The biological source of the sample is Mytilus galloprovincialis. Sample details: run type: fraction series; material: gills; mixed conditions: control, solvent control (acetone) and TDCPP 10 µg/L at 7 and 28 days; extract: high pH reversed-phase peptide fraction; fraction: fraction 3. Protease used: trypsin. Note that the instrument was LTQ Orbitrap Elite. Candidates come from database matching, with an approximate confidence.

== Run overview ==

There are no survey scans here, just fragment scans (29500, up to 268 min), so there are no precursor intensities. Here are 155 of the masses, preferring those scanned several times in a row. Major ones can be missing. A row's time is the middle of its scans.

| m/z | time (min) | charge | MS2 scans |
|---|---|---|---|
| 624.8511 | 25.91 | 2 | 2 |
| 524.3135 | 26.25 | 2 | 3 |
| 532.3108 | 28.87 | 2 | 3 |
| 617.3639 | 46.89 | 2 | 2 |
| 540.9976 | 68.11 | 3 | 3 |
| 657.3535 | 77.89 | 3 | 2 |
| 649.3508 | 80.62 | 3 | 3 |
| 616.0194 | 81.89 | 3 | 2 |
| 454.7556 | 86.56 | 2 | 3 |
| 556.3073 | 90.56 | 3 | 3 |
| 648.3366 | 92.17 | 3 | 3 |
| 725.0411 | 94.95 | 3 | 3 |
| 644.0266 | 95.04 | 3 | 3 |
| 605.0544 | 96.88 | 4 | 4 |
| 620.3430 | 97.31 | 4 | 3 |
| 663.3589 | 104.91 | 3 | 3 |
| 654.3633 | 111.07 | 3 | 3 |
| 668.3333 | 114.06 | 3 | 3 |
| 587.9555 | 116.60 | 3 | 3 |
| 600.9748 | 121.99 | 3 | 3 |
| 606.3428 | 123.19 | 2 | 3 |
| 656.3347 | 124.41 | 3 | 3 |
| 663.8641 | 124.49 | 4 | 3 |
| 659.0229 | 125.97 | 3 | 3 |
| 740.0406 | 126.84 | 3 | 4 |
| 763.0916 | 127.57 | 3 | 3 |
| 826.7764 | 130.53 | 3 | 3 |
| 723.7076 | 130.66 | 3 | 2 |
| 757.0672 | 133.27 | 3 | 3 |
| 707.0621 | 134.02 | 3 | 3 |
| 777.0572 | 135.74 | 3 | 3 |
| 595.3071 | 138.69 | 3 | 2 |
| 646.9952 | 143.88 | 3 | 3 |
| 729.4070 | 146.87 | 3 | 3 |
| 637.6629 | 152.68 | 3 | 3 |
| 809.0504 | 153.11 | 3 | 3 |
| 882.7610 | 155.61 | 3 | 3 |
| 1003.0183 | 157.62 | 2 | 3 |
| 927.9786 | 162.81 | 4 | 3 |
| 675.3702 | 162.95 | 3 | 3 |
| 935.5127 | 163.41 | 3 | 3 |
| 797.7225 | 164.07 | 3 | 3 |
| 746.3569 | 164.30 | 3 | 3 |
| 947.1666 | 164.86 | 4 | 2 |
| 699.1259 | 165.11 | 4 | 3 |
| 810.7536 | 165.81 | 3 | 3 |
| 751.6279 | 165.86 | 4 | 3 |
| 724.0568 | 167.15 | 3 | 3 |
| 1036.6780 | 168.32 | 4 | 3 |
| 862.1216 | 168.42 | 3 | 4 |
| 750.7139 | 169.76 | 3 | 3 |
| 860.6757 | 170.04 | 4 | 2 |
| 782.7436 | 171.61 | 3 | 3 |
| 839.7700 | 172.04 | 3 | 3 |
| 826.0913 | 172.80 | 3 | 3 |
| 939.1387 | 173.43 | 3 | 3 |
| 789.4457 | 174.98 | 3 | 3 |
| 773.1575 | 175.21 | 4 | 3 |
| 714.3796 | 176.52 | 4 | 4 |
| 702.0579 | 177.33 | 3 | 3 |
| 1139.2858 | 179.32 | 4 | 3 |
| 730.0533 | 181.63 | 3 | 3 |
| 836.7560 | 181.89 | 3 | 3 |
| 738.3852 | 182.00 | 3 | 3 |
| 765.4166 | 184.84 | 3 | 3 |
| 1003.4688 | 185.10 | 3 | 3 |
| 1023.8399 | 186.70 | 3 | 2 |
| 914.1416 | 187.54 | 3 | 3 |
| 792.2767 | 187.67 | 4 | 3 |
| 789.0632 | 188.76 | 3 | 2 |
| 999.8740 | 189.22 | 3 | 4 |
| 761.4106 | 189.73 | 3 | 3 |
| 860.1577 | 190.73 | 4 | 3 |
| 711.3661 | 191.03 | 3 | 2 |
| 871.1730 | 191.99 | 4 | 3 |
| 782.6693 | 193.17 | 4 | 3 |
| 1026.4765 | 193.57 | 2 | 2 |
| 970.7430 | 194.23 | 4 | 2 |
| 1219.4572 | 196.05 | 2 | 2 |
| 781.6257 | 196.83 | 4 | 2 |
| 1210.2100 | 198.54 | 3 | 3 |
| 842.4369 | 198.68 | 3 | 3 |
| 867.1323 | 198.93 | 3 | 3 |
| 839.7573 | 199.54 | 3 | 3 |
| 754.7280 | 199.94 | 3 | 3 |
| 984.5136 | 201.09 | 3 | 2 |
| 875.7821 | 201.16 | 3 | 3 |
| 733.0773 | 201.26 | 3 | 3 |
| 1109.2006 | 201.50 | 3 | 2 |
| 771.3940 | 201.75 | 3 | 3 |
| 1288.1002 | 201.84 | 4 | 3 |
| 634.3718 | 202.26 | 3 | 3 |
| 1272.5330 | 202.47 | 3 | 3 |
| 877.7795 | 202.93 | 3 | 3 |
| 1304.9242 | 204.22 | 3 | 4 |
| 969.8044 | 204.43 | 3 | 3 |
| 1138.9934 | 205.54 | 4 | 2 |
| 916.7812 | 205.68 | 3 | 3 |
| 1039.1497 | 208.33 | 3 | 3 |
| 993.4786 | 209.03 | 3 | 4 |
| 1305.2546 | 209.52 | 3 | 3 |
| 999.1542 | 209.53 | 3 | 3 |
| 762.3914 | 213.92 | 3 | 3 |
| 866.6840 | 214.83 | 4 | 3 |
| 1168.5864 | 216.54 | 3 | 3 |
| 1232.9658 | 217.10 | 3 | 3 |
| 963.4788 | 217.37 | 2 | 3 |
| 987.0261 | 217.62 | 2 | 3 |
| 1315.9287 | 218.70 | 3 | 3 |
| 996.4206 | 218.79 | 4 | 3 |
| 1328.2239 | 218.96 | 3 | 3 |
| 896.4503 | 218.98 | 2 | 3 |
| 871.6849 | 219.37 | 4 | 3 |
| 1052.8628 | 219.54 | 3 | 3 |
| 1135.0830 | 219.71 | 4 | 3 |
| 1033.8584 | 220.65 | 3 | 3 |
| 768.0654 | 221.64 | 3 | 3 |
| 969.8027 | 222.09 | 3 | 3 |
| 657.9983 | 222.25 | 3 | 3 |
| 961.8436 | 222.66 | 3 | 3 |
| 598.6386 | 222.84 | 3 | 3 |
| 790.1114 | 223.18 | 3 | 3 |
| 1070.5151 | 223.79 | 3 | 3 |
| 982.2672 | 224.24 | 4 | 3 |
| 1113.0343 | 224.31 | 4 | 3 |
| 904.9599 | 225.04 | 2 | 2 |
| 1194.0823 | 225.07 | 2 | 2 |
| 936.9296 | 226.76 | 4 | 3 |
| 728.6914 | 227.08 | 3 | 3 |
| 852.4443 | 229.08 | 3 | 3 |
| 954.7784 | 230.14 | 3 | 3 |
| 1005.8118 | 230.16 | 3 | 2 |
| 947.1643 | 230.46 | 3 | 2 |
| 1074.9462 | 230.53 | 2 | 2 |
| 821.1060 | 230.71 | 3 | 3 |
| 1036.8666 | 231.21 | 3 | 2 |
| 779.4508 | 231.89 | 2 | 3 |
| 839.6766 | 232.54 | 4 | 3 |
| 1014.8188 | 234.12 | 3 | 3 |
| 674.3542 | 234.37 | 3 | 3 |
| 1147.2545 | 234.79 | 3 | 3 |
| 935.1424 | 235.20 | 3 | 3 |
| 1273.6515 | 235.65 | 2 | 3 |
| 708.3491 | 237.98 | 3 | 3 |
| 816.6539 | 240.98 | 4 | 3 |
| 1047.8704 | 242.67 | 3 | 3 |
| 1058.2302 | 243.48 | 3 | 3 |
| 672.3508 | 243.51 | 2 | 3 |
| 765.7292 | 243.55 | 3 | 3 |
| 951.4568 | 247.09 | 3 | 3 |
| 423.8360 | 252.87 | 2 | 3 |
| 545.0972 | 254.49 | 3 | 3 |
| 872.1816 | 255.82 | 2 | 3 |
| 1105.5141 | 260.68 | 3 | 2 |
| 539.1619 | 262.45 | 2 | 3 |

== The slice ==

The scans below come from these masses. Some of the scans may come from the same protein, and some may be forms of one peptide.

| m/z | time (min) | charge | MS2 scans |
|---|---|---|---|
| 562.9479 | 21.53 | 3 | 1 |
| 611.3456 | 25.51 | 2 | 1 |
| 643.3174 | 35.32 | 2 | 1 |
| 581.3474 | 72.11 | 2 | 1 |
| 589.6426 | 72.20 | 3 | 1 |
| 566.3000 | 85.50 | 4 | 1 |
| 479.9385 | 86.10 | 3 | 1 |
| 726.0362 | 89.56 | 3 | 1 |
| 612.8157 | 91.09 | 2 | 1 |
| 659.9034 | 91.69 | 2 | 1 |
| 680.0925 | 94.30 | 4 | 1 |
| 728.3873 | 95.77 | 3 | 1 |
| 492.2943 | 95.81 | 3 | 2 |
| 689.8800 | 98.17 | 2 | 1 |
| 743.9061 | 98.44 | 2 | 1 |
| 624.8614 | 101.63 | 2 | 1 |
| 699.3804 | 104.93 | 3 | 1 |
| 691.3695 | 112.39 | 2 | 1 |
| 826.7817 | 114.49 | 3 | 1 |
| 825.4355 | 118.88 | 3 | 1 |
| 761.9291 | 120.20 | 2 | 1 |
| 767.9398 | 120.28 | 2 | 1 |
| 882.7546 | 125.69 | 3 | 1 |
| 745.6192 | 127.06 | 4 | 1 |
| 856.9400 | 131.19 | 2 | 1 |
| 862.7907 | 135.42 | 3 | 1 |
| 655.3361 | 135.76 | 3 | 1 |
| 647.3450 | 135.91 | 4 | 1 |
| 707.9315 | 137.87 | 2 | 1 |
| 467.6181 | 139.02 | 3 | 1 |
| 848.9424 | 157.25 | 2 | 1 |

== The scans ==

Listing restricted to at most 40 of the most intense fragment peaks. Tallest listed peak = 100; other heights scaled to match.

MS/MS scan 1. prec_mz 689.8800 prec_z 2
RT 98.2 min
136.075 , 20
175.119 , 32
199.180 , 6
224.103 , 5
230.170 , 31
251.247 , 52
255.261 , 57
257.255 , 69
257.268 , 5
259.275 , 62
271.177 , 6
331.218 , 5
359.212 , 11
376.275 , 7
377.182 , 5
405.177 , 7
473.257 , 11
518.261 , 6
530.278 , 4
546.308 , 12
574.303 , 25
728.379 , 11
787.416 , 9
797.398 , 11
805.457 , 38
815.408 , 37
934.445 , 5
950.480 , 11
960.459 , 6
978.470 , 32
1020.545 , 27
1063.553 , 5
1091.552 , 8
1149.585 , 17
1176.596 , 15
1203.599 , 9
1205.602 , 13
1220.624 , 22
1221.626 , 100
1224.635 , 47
What it could be:
1. [+229.1629]-ENTPGSYLIR (secure)
From: Uncharacterized protein (MGAL_10B078685, A0A8B6CQW2)
Fragment assignments: 136.075 (Imm-Y) | 175.119 (y(1)) | 230.170 (cleaved tag) | 271.177 (y(2)-NH3) | 331.218 (a(1)) | 359.212 (b(1)) | 405.177 (int(PGSY)) | 473.257 (b(2)) | 518.261 (int(PGSYL)) | 546.308 (a(3)) | 574.303 (b(3)) | 728.379 (b(5)) | 787.416 (a(6)) | 797.398 (b(6)-H2O) | 805.457 (y(7)) | 815.408 (b(6)) | 950.480 (a(7)) | 960.459 (b(7)-H2O) | 978.470 (b(7)) | 1020.545 (y(9)) | 1091.552 (b(8))

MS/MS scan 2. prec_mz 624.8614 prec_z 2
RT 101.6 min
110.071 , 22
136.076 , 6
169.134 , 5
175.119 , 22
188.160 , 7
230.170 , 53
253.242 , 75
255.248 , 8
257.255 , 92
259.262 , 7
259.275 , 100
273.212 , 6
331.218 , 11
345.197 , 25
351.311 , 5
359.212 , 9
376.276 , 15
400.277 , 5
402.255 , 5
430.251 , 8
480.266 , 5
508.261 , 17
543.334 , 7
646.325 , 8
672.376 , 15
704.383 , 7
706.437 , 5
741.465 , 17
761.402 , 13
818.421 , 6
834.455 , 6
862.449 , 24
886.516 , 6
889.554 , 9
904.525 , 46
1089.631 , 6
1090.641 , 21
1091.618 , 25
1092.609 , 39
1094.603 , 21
What it could be:
1. [+229.1629]-DYPVGTIVR (secure)
From: Prostaglandin reductase 1 (MGAL_10B049295, A0A8B6GK88)
Fragment assignments: 136.076 (Imm-Y) | 175.119 (y(1)) | 230.170 (cleaved tag) | 345.197 (b(1)) | 480.266 (a(2)) | 508.261 (b(2)) | 704.383 (b(4)) | 741.465 (y(7)) | 761.402 (b(5)) | 834.455 (a(6)) | 862.449 (b(6)) | 886.516 (y(8)-H2O) | 904.525 (y(8))

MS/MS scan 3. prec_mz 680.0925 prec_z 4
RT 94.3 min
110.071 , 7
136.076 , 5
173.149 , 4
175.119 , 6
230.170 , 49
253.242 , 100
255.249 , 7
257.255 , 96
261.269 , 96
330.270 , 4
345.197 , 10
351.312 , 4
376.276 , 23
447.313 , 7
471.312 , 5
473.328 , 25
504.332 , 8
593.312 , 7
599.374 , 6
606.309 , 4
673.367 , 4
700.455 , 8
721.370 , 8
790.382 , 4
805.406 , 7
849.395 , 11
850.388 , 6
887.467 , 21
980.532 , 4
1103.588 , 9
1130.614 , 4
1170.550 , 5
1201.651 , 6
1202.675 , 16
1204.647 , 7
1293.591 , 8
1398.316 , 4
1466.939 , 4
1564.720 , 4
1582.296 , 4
What it could be:
1. [+229.1629]-DGFGQDK[+229.1629]EDEIRDC[+57.0215]M[+15.9949]AK[+229.1629] (probable)
From: Uncharacterized protein (MGAL_10B004155, A0A8B6H9Y8)
Fragment assignments: 230.170 (cleaved tag) | 345.197 (b(1)) | 376.276 (y(1)) | 447.313 (y(2)) | 606.309 (b(4)) | 790.382 (b(10)++) | 805.406 (y(5)-CH4SO) | 849.395 (b(6))

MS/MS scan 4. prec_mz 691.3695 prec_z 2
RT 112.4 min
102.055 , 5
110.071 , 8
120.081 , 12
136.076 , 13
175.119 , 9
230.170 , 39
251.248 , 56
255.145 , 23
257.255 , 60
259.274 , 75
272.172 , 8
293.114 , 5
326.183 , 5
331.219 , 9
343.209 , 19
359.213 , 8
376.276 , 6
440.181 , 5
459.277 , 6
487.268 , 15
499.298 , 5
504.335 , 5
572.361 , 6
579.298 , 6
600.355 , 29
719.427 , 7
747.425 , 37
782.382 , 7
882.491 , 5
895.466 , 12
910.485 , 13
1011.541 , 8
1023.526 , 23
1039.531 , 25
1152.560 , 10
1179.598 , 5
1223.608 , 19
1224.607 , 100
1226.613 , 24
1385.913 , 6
What it could be:
1. [+229.1629]-EQLFYEAPR (secure)
From: Echinoderm microtubule-associated protein-like 6 (MGAL_10B049191, A0A8B6BJR3)
Fragment assignments: 102.055 (Imm-E) | 120.081 (Imm-F) | 136.076 (Imm-Y) | 175.119 (y(1)) | 230.170 (cleaved tag) | 255.145 (y(2)-NH3) | 272.172 (y(2)) | 326.183 (y(3)-NH3) | 331.219 (a(1)) | 343.209 (y(3)) | 359.213 (b(1)) | 440.181 (int(FYE)) | 459.277 (a(2)) | 487.268 (b(2)) | 572.361 (a(3)) | 600.355 (b(3)) | 719.427 (a(4)) | 747.425 (b(4)) | 782.382 (y(6)) | 882.491 (a(5)) | 895.466 (y(7)) | 910.485 (b(5)) | 1011.541 (a(6)) | 1023.526 (y(8)) | 1039.531 (b(6))

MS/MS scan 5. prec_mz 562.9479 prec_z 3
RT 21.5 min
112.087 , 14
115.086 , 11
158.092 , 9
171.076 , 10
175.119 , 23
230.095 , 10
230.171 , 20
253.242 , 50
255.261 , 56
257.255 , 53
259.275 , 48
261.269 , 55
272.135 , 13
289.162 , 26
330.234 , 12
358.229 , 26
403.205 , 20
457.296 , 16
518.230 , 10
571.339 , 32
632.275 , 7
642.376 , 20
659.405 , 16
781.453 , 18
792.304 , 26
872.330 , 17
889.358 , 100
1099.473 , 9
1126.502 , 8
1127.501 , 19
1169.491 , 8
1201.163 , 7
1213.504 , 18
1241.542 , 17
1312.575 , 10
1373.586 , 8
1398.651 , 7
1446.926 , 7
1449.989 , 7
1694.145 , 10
What it could be:
1. [+229.1629]-QVNARPC[+57.0215]NN[+0.9840]NNR (probable)
From: RNA-binding protein Musashi (MGAL_10B036119, A0A8B6D2Y9)
Fragment assignments: 112.087 (Imm-R-NH3) | 158.092 (y(1)-NH3) | 175.119 (y(1)) | 230.171 (cleaved tag) | 272.135 (y(2)-NH3) | 289.162 (y(2)) | 330.234 (a(1)) | 358.229 (b(1)) | 403.205 (y(3)) | 457.296 (b(2)) | 518.230 (y(4)) | 571.339 (b(3)) | 632.275 (y(5)) | 642.376 (b(4)) | 781.453 (b(5)-NH3) | 792.304 (y(6)) | 872.330 (y(7)-NH3) | 889.358 (y(7)) | 1099.473 (y(9)-NH3) | 1213.504 (y(10)-NH3) | 1312.575 (y(11)-NH3)

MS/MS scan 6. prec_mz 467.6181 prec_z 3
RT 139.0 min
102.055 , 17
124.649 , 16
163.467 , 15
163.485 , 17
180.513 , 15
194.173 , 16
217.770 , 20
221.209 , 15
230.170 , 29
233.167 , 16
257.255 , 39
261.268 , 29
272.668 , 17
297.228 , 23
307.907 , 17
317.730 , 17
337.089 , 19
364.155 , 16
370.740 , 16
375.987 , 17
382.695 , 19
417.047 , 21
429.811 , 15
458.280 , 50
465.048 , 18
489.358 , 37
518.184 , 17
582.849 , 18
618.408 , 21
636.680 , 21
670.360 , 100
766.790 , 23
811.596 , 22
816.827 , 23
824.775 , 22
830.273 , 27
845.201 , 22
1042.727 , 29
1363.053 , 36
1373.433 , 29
What it could be:
1. [+229.1629]-LDPDIELK[+229.1629] (probable)
From: a variant or close relative of Vesicle-associated membrane protein-associated protein A (MGAL_10B083913, A0A8B6H3D0)
Fragment assignments: 102.055 (Imm-E) | 230.170 (cleaved tag) | 458.280 (b(2)) | 489.358 (y(2)) | 618.408 (y(3)) | 670.360 (b(4))

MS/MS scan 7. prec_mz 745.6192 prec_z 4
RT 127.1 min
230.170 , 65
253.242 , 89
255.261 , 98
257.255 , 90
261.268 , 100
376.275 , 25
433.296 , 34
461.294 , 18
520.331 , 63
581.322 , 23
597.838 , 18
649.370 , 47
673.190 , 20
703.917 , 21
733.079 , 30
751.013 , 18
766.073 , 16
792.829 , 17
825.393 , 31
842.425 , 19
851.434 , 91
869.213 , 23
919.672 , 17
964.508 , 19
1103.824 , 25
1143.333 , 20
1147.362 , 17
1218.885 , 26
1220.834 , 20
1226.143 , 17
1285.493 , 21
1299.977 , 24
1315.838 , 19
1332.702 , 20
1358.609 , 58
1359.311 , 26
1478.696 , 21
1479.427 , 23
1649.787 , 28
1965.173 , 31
What it could be:
1. [+229.1629]-RPDEDWTNDC[+57.0215]RDILLSDESGK[+229.1629] (probable)
From: Uncharacterized protein (MGAL_10B046562, A0A8B6CGV3)
Fragment assignments: 230.170 (cleaved tag) | 376.275 (y(1)) | 433.296 (y(2)) | 520.331 (y(3)) | 581.322 (b(3)-NH3) | 649.370 (y(4)) | 825.393 (b(5)-NH3) | 842.425 (b(5)) | 851.434 (y(6)) | 964.508 (y(7)) | 1358.609 (b(9))

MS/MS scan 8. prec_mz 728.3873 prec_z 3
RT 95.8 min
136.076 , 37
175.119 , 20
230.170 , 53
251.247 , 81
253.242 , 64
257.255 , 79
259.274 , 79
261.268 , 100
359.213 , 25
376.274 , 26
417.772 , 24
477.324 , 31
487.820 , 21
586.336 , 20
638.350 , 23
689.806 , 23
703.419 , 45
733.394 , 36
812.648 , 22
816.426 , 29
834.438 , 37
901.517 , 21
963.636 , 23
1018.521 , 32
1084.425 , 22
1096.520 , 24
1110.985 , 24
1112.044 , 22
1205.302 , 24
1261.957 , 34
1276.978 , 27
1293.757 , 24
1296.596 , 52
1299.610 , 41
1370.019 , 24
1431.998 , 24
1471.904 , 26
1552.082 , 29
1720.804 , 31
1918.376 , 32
What it could be:
1. [+229.1629]-ETVSSTPSYTPTPETK[+229.1629] (secure)
From: Vesicle-associated membrane protein-associated protein A (MGAL_10B083913, A0A8B6H3D0)
Fragment assignments: 136.076 (Imm-Y) | 230.170 (cleaved tag) | 359.213 (b(1)) | 376.274 (y(1)) | 477.324 (y(2)) | 703.419 (y(4)) | 733.394 (b(5)) | 816.426 (b(6)-H2O) | 834.438 (b(6)) | 901.517 (y(6)) | 1018.521 (b(8))

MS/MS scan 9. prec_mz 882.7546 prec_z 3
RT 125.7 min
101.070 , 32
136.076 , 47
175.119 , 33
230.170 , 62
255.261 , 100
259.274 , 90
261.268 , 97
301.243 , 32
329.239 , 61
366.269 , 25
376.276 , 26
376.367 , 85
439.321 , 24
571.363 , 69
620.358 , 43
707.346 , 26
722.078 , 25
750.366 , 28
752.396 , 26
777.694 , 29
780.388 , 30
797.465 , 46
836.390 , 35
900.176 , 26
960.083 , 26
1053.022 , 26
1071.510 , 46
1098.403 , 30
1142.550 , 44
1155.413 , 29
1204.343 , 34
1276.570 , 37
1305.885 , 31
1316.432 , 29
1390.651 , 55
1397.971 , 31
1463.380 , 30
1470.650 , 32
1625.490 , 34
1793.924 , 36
What it could be:
1. [+229.1629]-VYQC[+57.0215]YQANPDQTLEC[+57.0215]SSVVR (probable)
From: Coiled-coil-helix-coiled-coil-helix domain-containing protein 3, mitochondrial (MGAL_10B029209, A0A8B6HGJ1)
Fragment assignments: 101.070 (Imm-Q) | 136.076 (Imm-Y) | 175.119 (y(1)) | 230.170 (cleaved tag) | 301.243 (a(1)) | 329.239 (b(1)) | 620.358 (b(3)) | 707.346 (y(6)) | 752.396 (a(4)) | 780.388 (b(4)) | 836.390 (y(7)) | 1071.510 (b(6)) | 1142.550 (b(7)) | 1276.570 (y(11)-NH3) | 1390.651 (y(12))

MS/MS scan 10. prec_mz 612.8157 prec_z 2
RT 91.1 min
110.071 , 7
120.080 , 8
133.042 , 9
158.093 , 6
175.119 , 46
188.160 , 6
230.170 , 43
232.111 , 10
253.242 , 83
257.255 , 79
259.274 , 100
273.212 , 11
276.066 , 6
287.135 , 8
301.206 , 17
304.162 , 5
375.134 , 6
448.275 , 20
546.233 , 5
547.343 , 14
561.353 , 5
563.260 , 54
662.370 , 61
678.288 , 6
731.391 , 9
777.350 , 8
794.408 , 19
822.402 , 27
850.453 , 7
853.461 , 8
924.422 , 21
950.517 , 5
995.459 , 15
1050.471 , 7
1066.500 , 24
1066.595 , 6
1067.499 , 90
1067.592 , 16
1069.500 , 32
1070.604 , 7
What it could be:
1. [+229.1629]-AFVDC[+57.0215]VER (secure)
From: Coiled-coil-helix-coiled-coil-helix domain-containing protein 3, mitochondrial (MGAL_10B029209, A0A8B6HGJ1)
Fragment assignments: 120.080 (Imm-F) | 133.042 (Imm-C(cam)) | 158.093 (y(1)-NH3) | 175.119 (y(1)) | 230.170 (cleaved tag) | 273.212 (a(1)) | 287.135 (y(2)-NH3) | 301.206 (b(1)) | 304.162 (y(2)) | 375.134 (int(VDC[+57.0215])) | 448.275 (b(2)) | 546.233 (y(4)-NH3) | 547.343 (b(3)) | 563.260 (y(4)) | 662.370 (b(4)) | 678.288 (y(5)) | 777.350 (y(6)) | 794.408 (a(5)) | 822.402 (b(5)) | 924.422 (y(7))

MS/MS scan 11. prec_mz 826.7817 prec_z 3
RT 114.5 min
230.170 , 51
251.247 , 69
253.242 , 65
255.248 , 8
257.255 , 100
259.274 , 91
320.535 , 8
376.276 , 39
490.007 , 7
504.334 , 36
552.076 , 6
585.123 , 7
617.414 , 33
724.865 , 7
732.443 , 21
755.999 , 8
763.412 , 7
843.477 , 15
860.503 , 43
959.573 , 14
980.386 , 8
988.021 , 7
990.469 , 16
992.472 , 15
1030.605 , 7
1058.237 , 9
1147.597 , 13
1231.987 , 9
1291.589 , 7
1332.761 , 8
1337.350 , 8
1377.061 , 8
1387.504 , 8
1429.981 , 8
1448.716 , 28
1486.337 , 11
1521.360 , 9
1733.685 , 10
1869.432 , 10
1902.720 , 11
What it could be:
1. [+229.1629]-SNK[+229.1629]EDDVSDAVQDIQK[+229.1629] (secure)
From: Uncharacterized protein (MGAL_10B004155, A0A8B6H9Y8)
Fragment assignments: 230.170 (cleaved tag) | 376.276 (y(1)) | 504.334 (y(2)) | 617.414 (y(3)) | 724.865 (b(9)++) | 732.443 (y(4)) | 843.477 (y(5)-NH3) | 860.503 (y(5)) | 959.573 (y(6)) | 1030.605 (y(7)) | 1147.597 (b(6)) | 1448.716 (b(9))

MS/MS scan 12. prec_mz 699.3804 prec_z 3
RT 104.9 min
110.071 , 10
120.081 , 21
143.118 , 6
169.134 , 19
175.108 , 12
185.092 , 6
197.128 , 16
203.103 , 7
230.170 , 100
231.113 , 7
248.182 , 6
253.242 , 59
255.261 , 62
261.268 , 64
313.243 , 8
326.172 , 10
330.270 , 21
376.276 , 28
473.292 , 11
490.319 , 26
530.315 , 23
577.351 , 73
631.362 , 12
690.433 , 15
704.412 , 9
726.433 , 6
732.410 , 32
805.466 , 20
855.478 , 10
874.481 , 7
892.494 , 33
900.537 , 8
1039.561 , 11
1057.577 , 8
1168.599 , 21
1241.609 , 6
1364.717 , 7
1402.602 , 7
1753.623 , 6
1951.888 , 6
What it could be:
1. TTGDK[+229.1629]PVEFSDLSNK[+229.1629] (secure)
From: Uncharacterized protein (MGAL_10B078685, A0A8B6CQW2)
Fragment assignments: 120.081 (Imm-F) | 169.134 (int(PV-CO)) | 175.108 (a(2)) | 185.092 (b(2)-H2O) | 197.128 (int(PV)) | 203.103 (b(2)) | 230.170 (cleaved tag) | 326.172 (int(PVE)) | 376.276 (y(1)) | 473.292 (y(2)-NH3) | 490.319 (y(2)) | 530.315 (int(GDK[+229.1629])) | 577.351 (y(3)) | 631.362 (int(TGDK[+229.1629])) | 690.433 (y(4)) | 704.412 (a(5)) | 732.410 (b(5)) | 805.466 (y(5)) | 874.481 (y(6)-H2O) | 892.494 (y(6)) | 1039.561 (y(7)) | 1057.577 (b(8)) | 1168.599 (y(8)) | 1364.717 (y(10))

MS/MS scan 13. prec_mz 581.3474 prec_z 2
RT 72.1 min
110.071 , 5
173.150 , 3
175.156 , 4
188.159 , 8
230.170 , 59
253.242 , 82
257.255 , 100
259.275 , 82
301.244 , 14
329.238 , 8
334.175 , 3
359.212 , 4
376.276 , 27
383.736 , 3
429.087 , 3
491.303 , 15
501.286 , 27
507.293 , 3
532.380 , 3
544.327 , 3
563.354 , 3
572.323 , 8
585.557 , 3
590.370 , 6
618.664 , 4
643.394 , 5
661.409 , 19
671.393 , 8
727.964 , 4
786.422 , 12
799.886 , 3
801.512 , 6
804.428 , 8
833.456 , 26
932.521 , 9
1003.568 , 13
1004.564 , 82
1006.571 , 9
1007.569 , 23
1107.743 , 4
What it could be:
1. [+229.1629]-VGDAVDK[+229.1629] (secure)
From: Sorting nexin-2 (MGAL_10B019760, A0A8B6DEG7)
Fragment assignments: 230.170 (cleaved tag) | 301.244 (a(1)) | 329.238 (b(1)) | 376.276 (y(1)) | 491.303 (y(2)) | 501.286 (b(3)) | 544.327 (a(4)) | 572.323 (b(4)) | 590.370 (y(3)) | 643.394 (y(4)-H2O) | 661.409 (y(4)) | 671.393 (b(5)) | 786.422 (b(6)) | 833.456 (y(6))

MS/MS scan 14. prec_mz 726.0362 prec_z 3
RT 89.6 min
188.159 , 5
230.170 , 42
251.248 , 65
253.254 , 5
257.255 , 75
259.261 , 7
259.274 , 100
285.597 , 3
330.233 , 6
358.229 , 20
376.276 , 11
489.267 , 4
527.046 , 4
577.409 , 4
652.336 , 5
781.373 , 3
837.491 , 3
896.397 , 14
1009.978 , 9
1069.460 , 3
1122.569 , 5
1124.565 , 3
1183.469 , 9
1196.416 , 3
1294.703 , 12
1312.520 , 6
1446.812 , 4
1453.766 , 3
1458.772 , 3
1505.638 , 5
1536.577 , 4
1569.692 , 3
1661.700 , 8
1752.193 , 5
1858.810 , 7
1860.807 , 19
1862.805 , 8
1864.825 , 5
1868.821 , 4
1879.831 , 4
What it could be:
1. [+229.1629]-QMYEDGDDEMK[+229.1629]K[+229.1629] (secure)
From: Calcyclin-binding protein (MGAL_10B089095, A0A8B6CEY4)
Fragment assignments: 230.170 (cleaved tag) | 330.233 (a(1)) | 358.229 (b(1)) | 376.276 (y(1)) | 489.267 (b(2)) | 652.336 (b(3)) | 781.373 (b(4)) | 896.397 (b(5)) | 1183.469 (b(8)) | 1312.520 (b(9))

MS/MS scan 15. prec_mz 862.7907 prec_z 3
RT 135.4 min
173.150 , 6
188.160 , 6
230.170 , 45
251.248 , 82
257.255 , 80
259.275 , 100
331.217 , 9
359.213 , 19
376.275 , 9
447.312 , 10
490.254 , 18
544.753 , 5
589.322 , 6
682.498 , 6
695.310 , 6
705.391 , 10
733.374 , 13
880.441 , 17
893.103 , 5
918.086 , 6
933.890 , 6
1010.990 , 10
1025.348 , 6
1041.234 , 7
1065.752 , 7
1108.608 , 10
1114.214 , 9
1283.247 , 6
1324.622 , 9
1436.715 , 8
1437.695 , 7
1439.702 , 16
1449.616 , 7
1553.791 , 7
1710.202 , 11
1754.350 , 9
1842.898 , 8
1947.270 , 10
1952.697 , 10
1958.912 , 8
What it could be:
1. [+229.1629]-EMVGSFLSEDEAK[+229.1629]EEAK[+229.1629] (secure)
From: Cytochrome c domain-containing protein (MGAL_10B032377, A0A8B6FTB7)
Fragment assignments: 230.170 (cleaved tag) | 331.217 (a(1)) | 359.213 (b(1)) | 376.275 (y(1)) | 447.312 (y(2)) | 490.254 (b(2)) | 589.322 (b(3)) | 705.391 (y(4)) | 733.374 (b(5)) | 880.441 (b(6)) | 1324.622 (b(10))

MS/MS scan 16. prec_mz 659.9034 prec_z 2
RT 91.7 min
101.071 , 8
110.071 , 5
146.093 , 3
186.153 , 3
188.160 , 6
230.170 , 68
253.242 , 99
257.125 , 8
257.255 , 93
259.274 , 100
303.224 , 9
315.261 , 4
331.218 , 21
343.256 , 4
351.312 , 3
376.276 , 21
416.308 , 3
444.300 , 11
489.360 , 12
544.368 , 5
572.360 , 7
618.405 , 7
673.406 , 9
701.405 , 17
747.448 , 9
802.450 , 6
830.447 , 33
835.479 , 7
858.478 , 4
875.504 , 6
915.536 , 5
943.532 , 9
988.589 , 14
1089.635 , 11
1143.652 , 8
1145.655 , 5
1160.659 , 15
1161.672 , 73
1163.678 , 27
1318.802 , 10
What it could be:
1. [+229.1629]-TLQEEIK[+229.1629] (probable)
Fragment assignments: 101.071 (Imm-Q) | 230.170 (cleaved tag) | 303.224 (a(1)) | 331.218 (b(1)) | 376.276 (y(1)) | 416.308 (a(2)) | 444.300 (b(2)) | 489.360 (y(2)) | 544.368 (a(3)) | 572.360 (b(3)) | 618.405 (y(3)) | 673.406 (a(4)) | 701.405 (b(4)) | 747.448 (y(4)) | 802.450 (a(5)) | 830.447 (b(5)) | 858.478 (y(5)-NH3) | 875.504 (y(5)) | 915.536 (a(6)) | 943.532 (b(6)) | 988.589 (y(6)) | 1318.802 (prec)

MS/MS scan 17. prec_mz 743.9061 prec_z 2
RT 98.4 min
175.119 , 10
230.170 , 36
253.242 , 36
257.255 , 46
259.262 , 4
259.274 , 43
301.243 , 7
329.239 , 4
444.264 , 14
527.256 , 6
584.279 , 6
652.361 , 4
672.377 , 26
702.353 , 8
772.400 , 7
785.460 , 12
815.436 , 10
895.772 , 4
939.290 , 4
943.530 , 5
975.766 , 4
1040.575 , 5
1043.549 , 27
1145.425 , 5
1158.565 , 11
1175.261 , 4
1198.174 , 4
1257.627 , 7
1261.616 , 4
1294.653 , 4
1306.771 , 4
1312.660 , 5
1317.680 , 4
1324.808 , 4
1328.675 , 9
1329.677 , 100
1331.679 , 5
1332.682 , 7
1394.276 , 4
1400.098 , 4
What it could be:
1. [+229.1629]-VDVEITGPSGQR (secure)
From: Filamin (MGAL_10B000650, A0A8B6DL76)
Fragment assignments: 175.119 (y(1)) | 230.170 (cleaved tag) | 301.243 (a(1)) | 329.239 (b(1)) | 444.264 (b(2)) | 527.256 (y(5)-NH3) | 584.279 (y(6)-NH3) | 672.377 (b(4)) | 702.353 (y(7)) | 785.460 (b(5)) | 815.436 (y(8)) | 943.530 (b(7)) | 1040.575 (b(8)) | 1043.549 (y(10)) | 1158.565 (y(11))

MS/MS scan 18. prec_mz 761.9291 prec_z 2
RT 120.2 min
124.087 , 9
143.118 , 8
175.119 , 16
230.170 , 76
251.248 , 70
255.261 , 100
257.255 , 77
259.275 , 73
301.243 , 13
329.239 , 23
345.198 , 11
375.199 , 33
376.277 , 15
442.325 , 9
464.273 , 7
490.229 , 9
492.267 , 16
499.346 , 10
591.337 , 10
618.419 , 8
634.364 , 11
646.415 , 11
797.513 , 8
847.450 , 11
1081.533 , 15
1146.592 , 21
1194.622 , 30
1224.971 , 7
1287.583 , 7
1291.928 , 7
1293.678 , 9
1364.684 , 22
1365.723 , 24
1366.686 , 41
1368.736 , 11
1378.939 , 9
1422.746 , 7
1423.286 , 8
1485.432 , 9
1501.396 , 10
What it could be:
1. [+229.1629]-VIGFAGDEEK[+229.1629] (secure)
From: Prostaglandin reductase 1 (MGAL_10B049295, A0A8B6GK88)
Fragment assignments: 230.170 (cleaved tag) | 301.243 (a(1)) | 329.239 (b(1)) | 376.277 (y(1)) | 442.325 (b(2)) | 499.346 (b(3)) | 618.419 (a(4)) | 634.364 (y(3)) | 646.415 (b(4)) | 1081.533 (y(8)) | 1194.622 (y(9))

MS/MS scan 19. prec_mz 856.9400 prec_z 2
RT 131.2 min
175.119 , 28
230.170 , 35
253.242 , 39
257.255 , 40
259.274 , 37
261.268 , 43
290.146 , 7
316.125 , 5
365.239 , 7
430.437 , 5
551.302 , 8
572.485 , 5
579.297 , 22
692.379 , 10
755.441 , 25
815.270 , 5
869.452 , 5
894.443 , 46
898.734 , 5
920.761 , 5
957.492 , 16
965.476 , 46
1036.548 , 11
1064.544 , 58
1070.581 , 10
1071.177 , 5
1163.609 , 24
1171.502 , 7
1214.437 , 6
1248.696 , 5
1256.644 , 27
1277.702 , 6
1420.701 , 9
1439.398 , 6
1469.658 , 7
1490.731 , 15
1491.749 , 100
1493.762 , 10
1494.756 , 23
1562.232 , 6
What it could be:
1. [+229.1629]-YGELSDAVVIM[+15.9949]DR (secure)
From: RNA-binding protein Musashi (MGAL_10B036119, A0A8B6D2Y9)
Fragment assignments: 175.119 (y(1)) | 230.170 (cleaved tag) | 290.146 (y(2)) | 365.239 (a(1)) | 551.302 (a(3)) | 579.297 (b(3)) | 692.379 (b(4)) | 755.441 (y(7)-CH4SO) | 894.443 (b(6)) | 957.492 (y(9)-CH4SO) | 965.476 (b(7)) | 1036.548 (a(8)) | 1064.544 (b(8)) | 1070.581 (y(10)-CH4SO) | 1163.609 (b(9)) | 1256.644 (y(12)-CH4SO)

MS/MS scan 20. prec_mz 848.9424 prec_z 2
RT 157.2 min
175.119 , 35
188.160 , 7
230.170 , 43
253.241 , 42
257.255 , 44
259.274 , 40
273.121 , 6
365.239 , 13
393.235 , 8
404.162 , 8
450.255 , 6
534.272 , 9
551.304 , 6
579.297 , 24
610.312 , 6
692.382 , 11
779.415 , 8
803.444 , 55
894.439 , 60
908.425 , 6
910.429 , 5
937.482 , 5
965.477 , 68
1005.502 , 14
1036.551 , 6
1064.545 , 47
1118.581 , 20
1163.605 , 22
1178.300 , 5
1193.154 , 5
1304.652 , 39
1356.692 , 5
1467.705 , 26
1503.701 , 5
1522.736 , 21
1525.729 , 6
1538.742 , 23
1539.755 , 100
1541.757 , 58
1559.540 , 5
Against scan 19, the neutral mass is about 16.00 Da lighter. Recurring here: scan 19's b(3), b(4), b(6), b(7), b(8), b(9) and y(1).
What it could be:
1. [+229.1629]-YGELSDAVVIMDR (secure)
From: RNA-binding protein Musashi (MGAL_10B036119, A0A8B6D2Y9)
Fragment assignments: 175.119 (y(1)) | 230.170 (cleaved tag) | 273.121 (y(2)-NH3) | 365.239 (a(1)) | 393.235 (b(1)) | 404.162 (y(3)-NH3) | 450.255 (b(2)) | 534.272 (y(4)) | 551.304 (a(3)) | 579.297 (b(3)) | 692.382 (b(4)) | 779.415 (b(5)) | 803.444 (y(7)) | 894.439 (b(6)) | 937.482 (a(7)) | 965.477 (b(7)) | 1005.502 (y(9)) | 1036.551 (a(8)) | 1064.545 (b(8)) | 1118.581 (y(10)) | 1163.605 (b(9)) | 1304.652 (y(12))

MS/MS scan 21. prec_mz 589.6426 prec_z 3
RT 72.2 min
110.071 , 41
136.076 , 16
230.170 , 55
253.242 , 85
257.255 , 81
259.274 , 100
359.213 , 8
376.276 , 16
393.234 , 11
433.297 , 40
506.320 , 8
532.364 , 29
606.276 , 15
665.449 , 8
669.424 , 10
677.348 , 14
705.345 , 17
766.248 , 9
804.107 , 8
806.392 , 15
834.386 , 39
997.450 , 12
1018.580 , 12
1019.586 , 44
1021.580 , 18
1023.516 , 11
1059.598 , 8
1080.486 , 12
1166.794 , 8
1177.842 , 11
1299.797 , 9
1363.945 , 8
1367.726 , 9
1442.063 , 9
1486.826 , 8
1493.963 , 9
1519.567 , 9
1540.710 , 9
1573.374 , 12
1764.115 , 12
What it could be:
1. [+229.1629]-ESC[+57.0215]VEYTHVGK[+229.1629] (secure)
From: NADP-dependent oxidoreductase domain-containing protein (MGAL_10B038177, A0A8B6GM89)
Fragment assignments: 110.071 (Imm-H) | 136.076 (Imm-Y) | 230.170 (cleaved tag) | 359.213 (b(1)) | 376.276 (y(1)) | 433.297 (y(2)) | 532.364 (y(3)) | 606.276 (b(3)) | 669.424 (y(4)) | 677.348 (a(4)) | 705.345 (b(4)) | 806.392 (a(5)) | 834.386 (b(5)) | 997.450 (b(6)) | 1080.486 (b(7)-H2O)

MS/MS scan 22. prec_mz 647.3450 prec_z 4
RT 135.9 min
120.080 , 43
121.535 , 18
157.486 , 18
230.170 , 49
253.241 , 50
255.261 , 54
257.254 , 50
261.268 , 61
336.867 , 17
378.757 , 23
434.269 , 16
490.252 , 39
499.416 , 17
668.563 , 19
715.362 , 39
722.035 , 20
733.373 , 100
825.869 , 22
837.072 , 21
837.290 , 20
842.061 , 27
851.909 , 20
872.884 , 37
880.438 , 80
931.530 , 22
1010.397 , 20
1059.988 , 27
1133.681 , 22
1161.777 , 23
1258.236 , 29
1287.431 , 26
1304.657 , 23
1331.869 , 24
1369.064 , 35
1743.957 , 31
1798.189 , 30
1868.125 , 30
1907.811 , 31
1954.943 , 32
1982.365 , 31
The same neutral mass as scan 15, in a different charge state and at about the same time. Shared peaks include that scan's b(2), b(5) and b(6).
What it could be:
1. [+229.1629]-EMVGSFLSEDEAK[+229.1629]EEAK[+229.1629] (probable)
From: Cytochrome c domain-containing protein (MGAL_10B032377, A0A8B6FTB7)
Fragment assignments: 120.080 (Imm-F) | 230.170 (cleaved tag) | 490.252 (b(2)) | 715.362 (b(5)-H2O) | 733.373 (b(5)) | 880.438 (b(6)) | 1133.681 (y(6))

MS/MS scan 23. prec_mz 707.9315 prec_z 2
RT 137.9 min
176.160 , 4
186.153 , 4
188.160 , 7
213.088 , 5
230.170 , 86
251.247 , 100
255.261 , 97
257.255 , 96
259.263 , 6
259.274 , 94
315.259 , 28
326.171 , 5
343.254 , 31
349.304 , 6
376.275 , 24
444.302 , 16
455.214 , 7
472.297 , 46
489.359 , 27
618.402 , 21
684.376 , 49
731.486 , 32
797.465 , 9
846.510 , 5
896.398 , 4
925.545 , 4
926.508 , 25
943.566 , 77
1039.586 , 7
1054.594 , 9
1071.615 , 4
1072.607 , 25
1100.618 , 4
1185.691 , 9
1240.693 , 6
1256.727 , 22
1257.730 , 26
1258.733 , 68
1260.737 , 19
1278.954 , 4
What it could be:
1. [+229.1629]-LEPDIELK[+229.1629] (secure)
From: Vesicle-associated membrane protein-associated protein A (MGAL_10B083913, A0A8B6H3D0)
Fragment assignments: 230.170 (cleaved tag) | 315.259 (a(1)) | 326.171 (int(PDI)) | 343.254 (b(1)) | 376.275 (y(1)) | 444.302 (a(2)) | 455.214 (int(EPDI)) | 472.297 (b(2)) | 489.359 (y(2)) | 618.402 (y(3)) | 684.376 (b(4)) | 731.486 (y(4)) | 797.465 (b(5)) | 846.510 (y(5)) | 926.508 (b(6)) | 943.566 (y(6)) | 1039.586 (b(7)) | 1054.594 (y(7)-H2O) | 1072.607 (y(7))

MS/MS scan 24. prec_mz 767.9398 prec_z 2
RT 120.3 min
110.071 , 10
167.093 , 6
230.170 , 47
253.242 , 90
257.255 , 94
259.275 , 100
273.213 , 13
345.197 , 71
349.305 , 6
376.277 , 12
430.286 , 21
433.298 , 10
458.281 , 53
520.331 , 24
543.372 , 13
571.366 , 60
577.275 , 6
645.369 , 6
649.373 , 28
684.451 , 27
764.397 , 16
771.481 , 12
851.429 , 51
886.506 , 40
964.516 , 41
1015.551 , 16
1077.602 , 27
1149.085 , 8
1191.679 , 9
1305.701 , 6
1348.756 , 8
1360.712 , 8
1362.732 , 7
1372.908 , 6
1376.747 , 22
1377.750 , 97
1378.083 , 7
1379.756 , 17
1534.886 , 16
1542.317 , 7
Against scan 7, this peptide measures about 1444.58 Da lighter. Shared peaks include scan 7's y(1), y(2), y(3), y(4), y(6) and y(7).
What it could be:
1. [+229.1629]-DILLSDESGK[+229.1629] (secure)
From: Uncharacterized protein (MGAL_10B046562, A0A8B6CGV3)
Fragment assignments: 230.170 (cleaved tag) | 345.197 (b(1)) | 376.277 (y(1)) | 430.286 (a(2)) | 433.298 (y(2)) | 458.281 (b(2)) | 520.331 (y(3)) | 543.372 (a(3)) | 571.366 (b(3)) | 649.373 (y(4)) | 684.451 (b(4)) | 764.397 (y(5)) | 771.481 (b(5)) | 851.429 (y(6)) | 886.506 (b(6)) | 964.516 (y(7)) | 1015.551 (b(7)) | 1077.602 (y(8))

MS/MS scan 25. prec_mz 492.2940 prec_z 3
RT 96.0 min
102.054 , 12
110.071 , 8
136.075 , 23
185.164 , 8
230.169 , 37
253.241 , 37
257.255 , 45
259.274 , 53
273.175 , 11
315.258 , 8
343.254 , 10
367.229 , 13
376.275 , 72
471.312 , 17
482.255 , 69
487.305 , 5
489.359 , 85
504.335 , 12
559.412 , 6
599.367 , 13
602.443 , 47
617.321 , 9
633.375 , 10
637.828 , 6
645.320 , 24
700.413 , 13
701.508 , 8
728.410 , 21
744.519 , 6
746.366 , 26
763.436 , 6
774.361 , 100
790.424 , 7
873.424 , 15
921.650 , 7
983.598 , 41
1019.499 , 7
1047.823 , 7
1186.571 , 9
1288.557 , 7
What it could be:
1. [+229.1629]-HDYEVIIK[+229.1629] (secure)
From: Filamin (MGAL_10B000650, A0A8B6DL76)
Fragment assignments: 102.054 (Imm-E) | 110.071 (Imm-H) | 136.075 (Imm-Y) | 230.169 (cleaved tag) | 367.229 (b(1)) | 376.275 (y(1)) | 482.255 (b(2)) | 489.359 (y(2)) | 602.443 (y(3)) | 617.321 (a(3)) | 645.320 (b(3)) | 701.508 (y(4)) | 746.366 (a(4)) | 774.361 (b(4)) | 873.424 (b(5))

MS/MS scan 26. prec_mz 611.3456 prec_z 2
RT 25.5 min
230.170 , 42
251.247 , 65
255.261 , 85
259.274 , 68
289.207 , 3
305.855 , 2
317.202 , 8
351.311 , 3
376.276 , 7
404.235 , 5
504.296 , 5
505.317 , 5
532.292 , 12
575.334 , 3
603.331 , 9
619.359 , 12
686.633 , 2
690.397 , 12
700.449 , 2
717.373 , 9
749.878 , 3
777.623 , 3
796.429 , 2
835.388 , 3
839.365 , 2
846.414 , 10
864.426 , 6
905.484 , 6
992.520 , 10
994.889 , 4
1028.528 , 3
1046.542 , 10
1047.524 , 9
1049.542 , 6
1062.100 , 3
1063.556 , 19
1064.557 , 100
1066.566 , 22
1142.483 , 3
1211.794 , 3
What it could be:
1. [+229.1629]-SSQANEK[+229.1629] (secure)
From: Galectin (MGAL_10B059578, A0A8B6BXH8)
Fragment assignments: 230.170 (cleaved tag) | 289.207 (a(1)) | 317.202 (b(1)) | 376.276 (y(1)) | 404.235 (b(2)) | 504.296 (a(3)) | 505.317 (y(2)) | 532.292 (b(3)) | 575.334 (a(4)) | 603.331 (b(4)) | 619.359 (y(3)) | 690.397 (y(4)) | 717.373 (b(5)) | 846.414 (b(6)) | 905.484 (y(6))

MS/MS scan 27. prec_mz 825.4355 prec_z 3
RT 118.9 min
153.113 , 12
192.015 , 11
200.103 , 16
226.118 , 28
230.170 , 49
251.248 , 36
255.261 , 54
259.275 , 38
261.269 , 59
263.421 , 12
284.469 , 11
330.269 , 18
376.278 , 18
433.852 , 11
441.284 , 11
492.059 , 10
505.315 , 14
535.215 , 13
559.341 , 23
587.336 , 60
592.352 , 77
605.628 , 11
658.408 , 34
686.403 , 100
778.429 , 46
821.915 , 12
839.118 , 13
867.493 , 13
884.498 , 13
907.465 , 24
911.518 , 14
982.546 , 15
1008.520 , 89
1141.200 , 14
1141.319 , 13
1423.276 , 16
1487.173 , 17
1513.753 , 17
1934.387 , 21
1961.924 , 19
What it could be:
1. NDK[+229.1629]VPQAQNEITEWSEK[+229.1629] (secure)
From: Sorting nexin-2 (MGAL_10B019760, A0A8B6DEG7)
Fragment assignments: 200.103 (int(QA)) | 226.118 (int(PQ)) | 230.170 (cleaved tag) | 376.278 (y(1)) | 505.315 (y(2)) | 559.341 (a(3)) | 587.336 (b(3)) | 592.352 (y(3)) | 658.408 (a(4)) | 686.403 (b(4)) | 778.429 (y(4)) | 907.465 (y(5)) | 911.518 (b(6)) | 982.546 (b(7)) | 1008.520 (y(6))

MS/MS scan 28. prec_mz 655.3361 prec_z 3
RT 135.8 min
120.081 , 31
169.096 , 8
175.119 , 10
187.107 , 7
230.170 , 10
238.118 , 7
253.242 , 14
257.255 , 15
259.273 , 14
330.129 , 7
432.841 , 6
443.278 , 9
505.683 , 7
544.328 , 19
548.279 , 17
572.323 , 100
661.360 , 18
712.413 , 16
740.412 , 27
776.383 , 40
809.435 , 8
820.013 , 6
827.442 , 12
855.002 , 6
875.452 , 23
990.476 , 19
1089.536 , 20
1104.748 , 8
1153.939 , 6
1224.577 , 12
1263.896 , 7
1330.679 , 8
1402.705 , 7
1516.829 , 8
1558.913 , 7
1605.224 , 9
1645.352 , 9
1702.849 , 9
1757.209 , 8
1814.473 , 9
What it could be:
1. [+229.1629]-GVGEPASFDVDLSQASR (secure)
From: Filamin (MGAL_10B000650, A0A8B6DL76)
Fragment assignments: 120.081 (Imm-F) | 169.096 (int(PA)) | 175.119 (y(1)) | 230.170 (cleaved tag) | 330.129 (int(DVD)) | 443.278 (b(3)) | 544.328 (a(4)) | 548.279 (y(5)) | 572.323 (b(4)) | 661.360 (y(6)) | 712.413 (a(6)) | 740.412 (b(6)) | 776.383 (y(7)) | 809.435 (b(7)-H2O) | 827.442 (b(7)) | 875.452 (y(8)) | 990.476 (y(9)) | 1089.536 (b(9)) | 1224.577 (y(11)) | 1702.849 (b(15))

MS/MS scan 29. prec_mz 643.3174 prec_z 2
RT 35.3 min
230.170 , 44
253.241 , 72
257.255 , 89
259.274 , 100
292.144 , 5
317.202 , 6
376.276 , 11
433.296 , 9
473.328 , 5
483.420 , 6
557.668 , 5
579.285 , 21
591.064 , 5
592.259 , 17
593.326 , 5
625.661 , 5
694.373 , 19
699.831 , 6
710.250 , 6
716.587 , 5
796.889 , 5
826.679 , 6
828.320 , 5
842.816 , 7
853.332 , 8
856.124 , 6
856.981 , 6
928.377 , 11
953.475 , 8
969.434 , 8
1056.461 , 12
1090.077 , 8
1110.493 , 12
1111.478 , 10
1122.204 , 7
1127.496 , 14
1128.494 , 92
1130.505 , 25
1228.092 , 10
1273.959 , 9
What it could be:
1. [+229.1629]-SC[+57.0215]DTC[+57.0215]GK[+229.1629] (probable)
From: Agrin (MGAL_10B025405, A0A8B6BVN2)
Fragment assignments: 230.170 (cleaved tag) | 317.202 (b(1)) | 376.276 (y(1)) | 433.296 (y(2)) | 592.259 (b(3)) | 593.326 (y(3)) | 694.373 (y(4)) | 853.332 (b(5)) | 969.434 (y(6))

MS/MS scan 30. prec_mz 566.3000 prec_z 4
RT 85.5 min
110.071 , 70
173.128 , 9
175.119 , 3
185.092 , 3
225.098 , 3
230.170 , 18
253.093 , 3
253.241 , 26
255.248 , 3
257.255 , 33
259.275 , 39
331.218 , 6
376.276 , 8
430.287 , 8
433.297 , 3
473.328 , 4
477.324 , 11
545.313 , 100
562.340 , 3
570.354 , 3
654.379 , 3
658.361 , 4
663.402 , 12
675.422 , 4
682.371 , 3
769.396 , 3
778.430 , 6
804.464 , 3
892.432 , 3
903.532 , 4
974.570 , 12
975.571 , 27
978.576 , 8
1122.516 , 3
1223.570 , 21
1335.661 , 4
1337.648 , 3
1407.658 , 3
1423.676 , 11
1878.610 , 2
What it could be:
1. [+229.1629]-TVDHSITTEDRDWTK[+229.1629] (secure)
From: Filamin (MGAL_10B000650, A0A8B6DL76)
Fragment assignments: 110.071 (Imm-H) | 225.098 (int(HS)) | 230.170 (cleaved tag) | 253.093 (int(DH)) | 331.218 (b(1)) | 376.276 (y(1)) | 430.287 (b(2)) | 477.324 (y(2)) | 545.313 (b(3)) | 654.379 (a(4)) | 663.402 (y(3)) | 682.371 (b(4)) | 778.430 (y(4))

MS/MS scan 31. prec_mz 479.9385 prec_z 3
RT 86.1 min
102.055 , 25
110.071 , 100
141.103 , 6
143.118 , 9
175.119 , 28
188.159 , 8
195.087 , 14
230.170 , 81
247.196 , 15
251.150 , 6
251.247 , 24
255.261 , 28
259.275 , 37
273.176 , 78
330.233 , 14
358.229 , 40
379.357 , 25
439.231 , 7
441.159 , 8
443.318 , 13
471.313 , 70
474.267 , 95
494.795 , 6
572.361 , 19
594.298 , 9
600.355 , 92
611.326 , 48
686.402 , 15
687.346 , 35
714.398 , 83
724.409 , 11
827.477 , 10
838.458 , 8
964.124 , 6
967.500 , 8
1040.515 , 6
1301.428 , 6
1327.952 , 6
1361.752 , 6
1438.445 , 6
What it could be:
1. [+229.1629]-GALENLHGLER (secure)
From: Dynein heavy chain, axonemal (MGAL_10B033360, A0A8B6BDQ5)
Fragment assignments: 102.055 (Imm-E) | 110.071 (Imm-H) | 175.119 (y(1)) | 195.087 (int(HG)) | 230.170 (cleaved tag) | 251.150 (int(LH)) | 330.233 (a(2)) | 358.229 (b(2)) | 443.318 (a(3)) | 471.313 (b(3)) | 474.267 (y(4)) | 572.361 (a(4)) | 594.298 (y(5)-NH3) | 600.355 (b(4)) | 611.326 (y(5)) | 686.402 (a(5)) | 714.398 (b(5)) | 724.409 (y(6)) | 827.477 (b(6)) | 838.458 (y(7)) | 967.500 (y(8))

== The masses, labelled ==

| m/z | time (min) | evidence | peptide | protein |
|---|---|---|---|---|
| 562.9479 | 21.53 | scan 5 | [+229.1629]-QVNARPC[+57.0215]NN[+0.9840]NNR | RNA-binding protein Musashi (A0A8B6D2Y9) |
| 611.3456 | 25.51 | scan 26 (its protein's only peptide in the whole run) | [+229.1629]-SSQANEK[+229.1629] | Galectin (A0A8B6BXH8) (rests on one peptide) |
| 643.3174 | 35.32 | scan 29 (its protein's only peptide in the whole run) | [+229.1629]-SC[+57.0215]DTC[+57.0215]GK[+229.1629] | Agrin (A0A8B6BVN2) (rests on one peptide) |
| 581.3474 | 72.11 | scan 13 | [+229.1629]-VGDAVDK[+229.1629] | Sorting nexin-2 (A0A8B6DEG7) |
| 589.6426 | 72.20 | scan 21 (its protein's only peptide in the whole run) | [+229.1629]-ESC[+57.0215]VEYTHVGK[+229.1629] | NADP-dependent oxidoreductase domain-containing protein (A0A8B6GM89) (rests on one peptide) |
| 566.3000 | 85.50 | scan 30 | [+229.1629]-TVDHSITTEDRDWTK[+229.1629] | Filamin (A0A8B6DL76) |
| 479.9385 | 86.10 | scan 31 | [+229.1629]-GALENLHGLER | Dynein heavy chain, axonemal (A0A8B6BDQ5) |
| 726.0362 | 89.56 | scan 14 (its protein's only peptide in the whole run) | [+229.1629]-QMYEDGDDEMK[+229.1629]K[+229.1629] | Calcyclin-binding protein (A0A8B6CEY4) (rests on one peptide) |
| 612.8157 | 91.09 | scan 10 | [+229.1629]-AFVDC[+57.0215]VER | Coiled-coil-helix-coiled-coil-helix domain-containing protein 3, mitochondrial (A0A8B6HGJ1) |
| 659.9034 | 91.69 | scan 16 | [+229.1629]-TLQEEIK[+229.1629] | - |
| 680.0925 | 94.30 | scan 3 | [+229.1629]-DGFGQDK[+229.1629]EDEIRDC[+57.0215]M[+15.9949]AK[+229.1629] | Uncharacterized protein (A0A8B6H9Y8) |
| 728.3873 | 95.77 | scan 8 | [+229.1629]-ETVSSTPSYTPTPETK[+229.1629] | Vesicle-associated membrane protein-associated protein A (A0A8B6H3D0) |
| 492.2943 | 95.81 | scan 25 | [+229.1629]-HDYEVIIK[+229.1629] | Filamin (A0A8B6DL76) |
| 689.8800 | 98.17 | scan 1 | [+229.1629]-ENTPGSYLIR | Uncharacterized protein (A0A8B6CQW2) |
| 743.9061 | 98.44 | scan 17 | [+229.1629]-VDVEITGPSGQR | Filamin (A0A8B6DL76) |
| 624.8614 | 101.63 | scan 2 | [+229.1629]-DYPVGTIVR | Prostaglandin reductase 1 (A0A8B6GK88) |
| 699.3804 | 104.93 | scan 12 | TTGDK[+229.1629]PVEFSDLSNK[+229.1629] | Uncharacterized protein (A0A8B6CQW2) |
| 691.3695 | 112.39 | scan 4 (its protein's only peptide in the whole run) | [+229.1629]-EQLFYEAPR | Echinoderm microtubule-associated protein-like 6 (A0A8B6BJR3) (rests on one peptide) |
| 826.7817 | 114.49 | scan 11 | [+229.1629]-SNK[+229.1629]EDDVSDAVQDIQK[+229.1629] | Uncharacterized protein (A0A8B6H9Y8) |
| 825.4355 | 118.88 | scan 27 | NDK[+229.1629]VPQAQNEITEWSEK[+229.1629] | Sorting nexin-2 (A0A8B6DEG7) |
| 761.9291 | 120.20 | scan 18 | [+229.1629]-VIGFAGDEEK[+229.1629] | Prostaglandin reductase 1 (A0A8B6GK88) |
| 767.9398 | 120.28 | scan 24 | [+229.1629]-DILLSDESGK[+229.1629] | Uncharacterized protein (A0A8B6CGV3) |
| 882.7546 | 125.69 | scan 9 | [+229.1629]-VYQC[+57.0215]YQANPDQTLEC[+57.0215]SSVVR | Coiled-coil-helix-coiled-coil-helix domain-containing protein 3, mitochondrial (A0A8B6HGJ1) |
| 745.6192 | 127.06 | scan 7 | [+229.1629]-RPDEDWTNDC[+57.0215]RDILLSDESGK[+229.1629] | Uncharacterized protein (A0A8B6CGV3) |
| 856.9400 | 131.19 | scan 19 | [+229.1629]-YGELSDAVVIM[+15.9949]DR | RNA-binding protein Musashi (A0A8B6D2Y9) |
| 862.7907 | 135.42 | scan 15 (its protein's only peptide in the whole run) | [+229.1629]-EMVGSFLSEDEAK[+229.1629]EEAK[+229.1629] | Cytochrome c domain-containing protein (A0A8B6FTB7) (rests on one peptide) |
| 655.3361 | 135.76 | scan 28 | [+229.1629]-GVGEPASFDVDLSQASR | Filamin (A0A8B6DL76) |
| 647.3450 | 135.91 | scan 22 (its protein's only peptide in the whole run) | [+229.1629]-EMVGSFLSEDEAK[+229.1629]EEAK[+229.1629] | Cytochrome c domain-containing protein (A0A8B6FTB7) (rests on one peptide) |
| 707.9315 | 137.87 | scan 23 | [+229.1629]-LEPDIELK[+229.1629] | Vesicle-associated membrane protein-associated protein A (A0A8B6H3D0) |
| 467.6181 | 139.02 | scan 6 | [+229.1629]-LDPDIELK[+229.1629] | a variant or close relative of Vesicle-associated membrane protein-associated protein A (A0A8B6H3D0) |
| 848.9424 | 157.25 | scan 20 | [+229.1629]-YGELSDAVVIMDR | RNA-binding protein Musashi (A0A8B6D2Y9) |

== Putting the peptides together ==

- Scans 1 and 12: 2 peptides of Uncharacterized protein (MGAL_10B078685, A0A8B6CQW2). These scans cover residues 8-22 and 146-155 of its 161 residues.
- Scans 2 and 18: 2 peptides of Prostaglandin reductase 1 (MGAL_10B049295, A0A8B6GK88). These scans cover residues 79-87 and 168-177 of its 326 residues.
- Scans 3 and 11: 2 peptides of Uncharacterized protein (MGAL_10B004155, A0A8B6H9Y8). These scans cover residues 42-58 and 115-130 of its 230 residues.
- Scans 5, 19 and 20: 2 peptides of RNA-binding protein Musashi (MGAL_10B036119, A0A8B6D2Y9). These scans cover residues 31-43 and 77-88 of its 88 residues.
- Scans 6, 8 and 23: 3 peptides of Vesicle-associated membrane protein-associated protein A (MGAL_10B083913, A0A8B6H3D0) or of its close relatives.
- Scans 7 and 24: 2 peptides of Uncharacterized protein (MGAL_10B046562, A0A8B6CGV3). These scans cover residues 2-22 of its 155 residues.
- Scans 9 and 10: 2 peptides of Coiled-coil-helix-coiled-coil-helix domain-containing protein 3, mitochondrial (MGAL_10B029209, A0A8B6HGJ1). These scans cover residues 126-153 of its 163 residues.
- Scans 13 and 27: 2 peptides of Sorting nexin-2 (MGAL_10B019760, A0A8B6DEG7). These scans cover residues 295-301 and 447-463 of its 526 residues.
- Scans 17, 25, 28 and 30: 4 peptides of Filamin (MGAL_10B000650, A0A8B6DL76). These scans cover residues 644-655, 1468-1492 and 1498-1512 of its 2050 residues.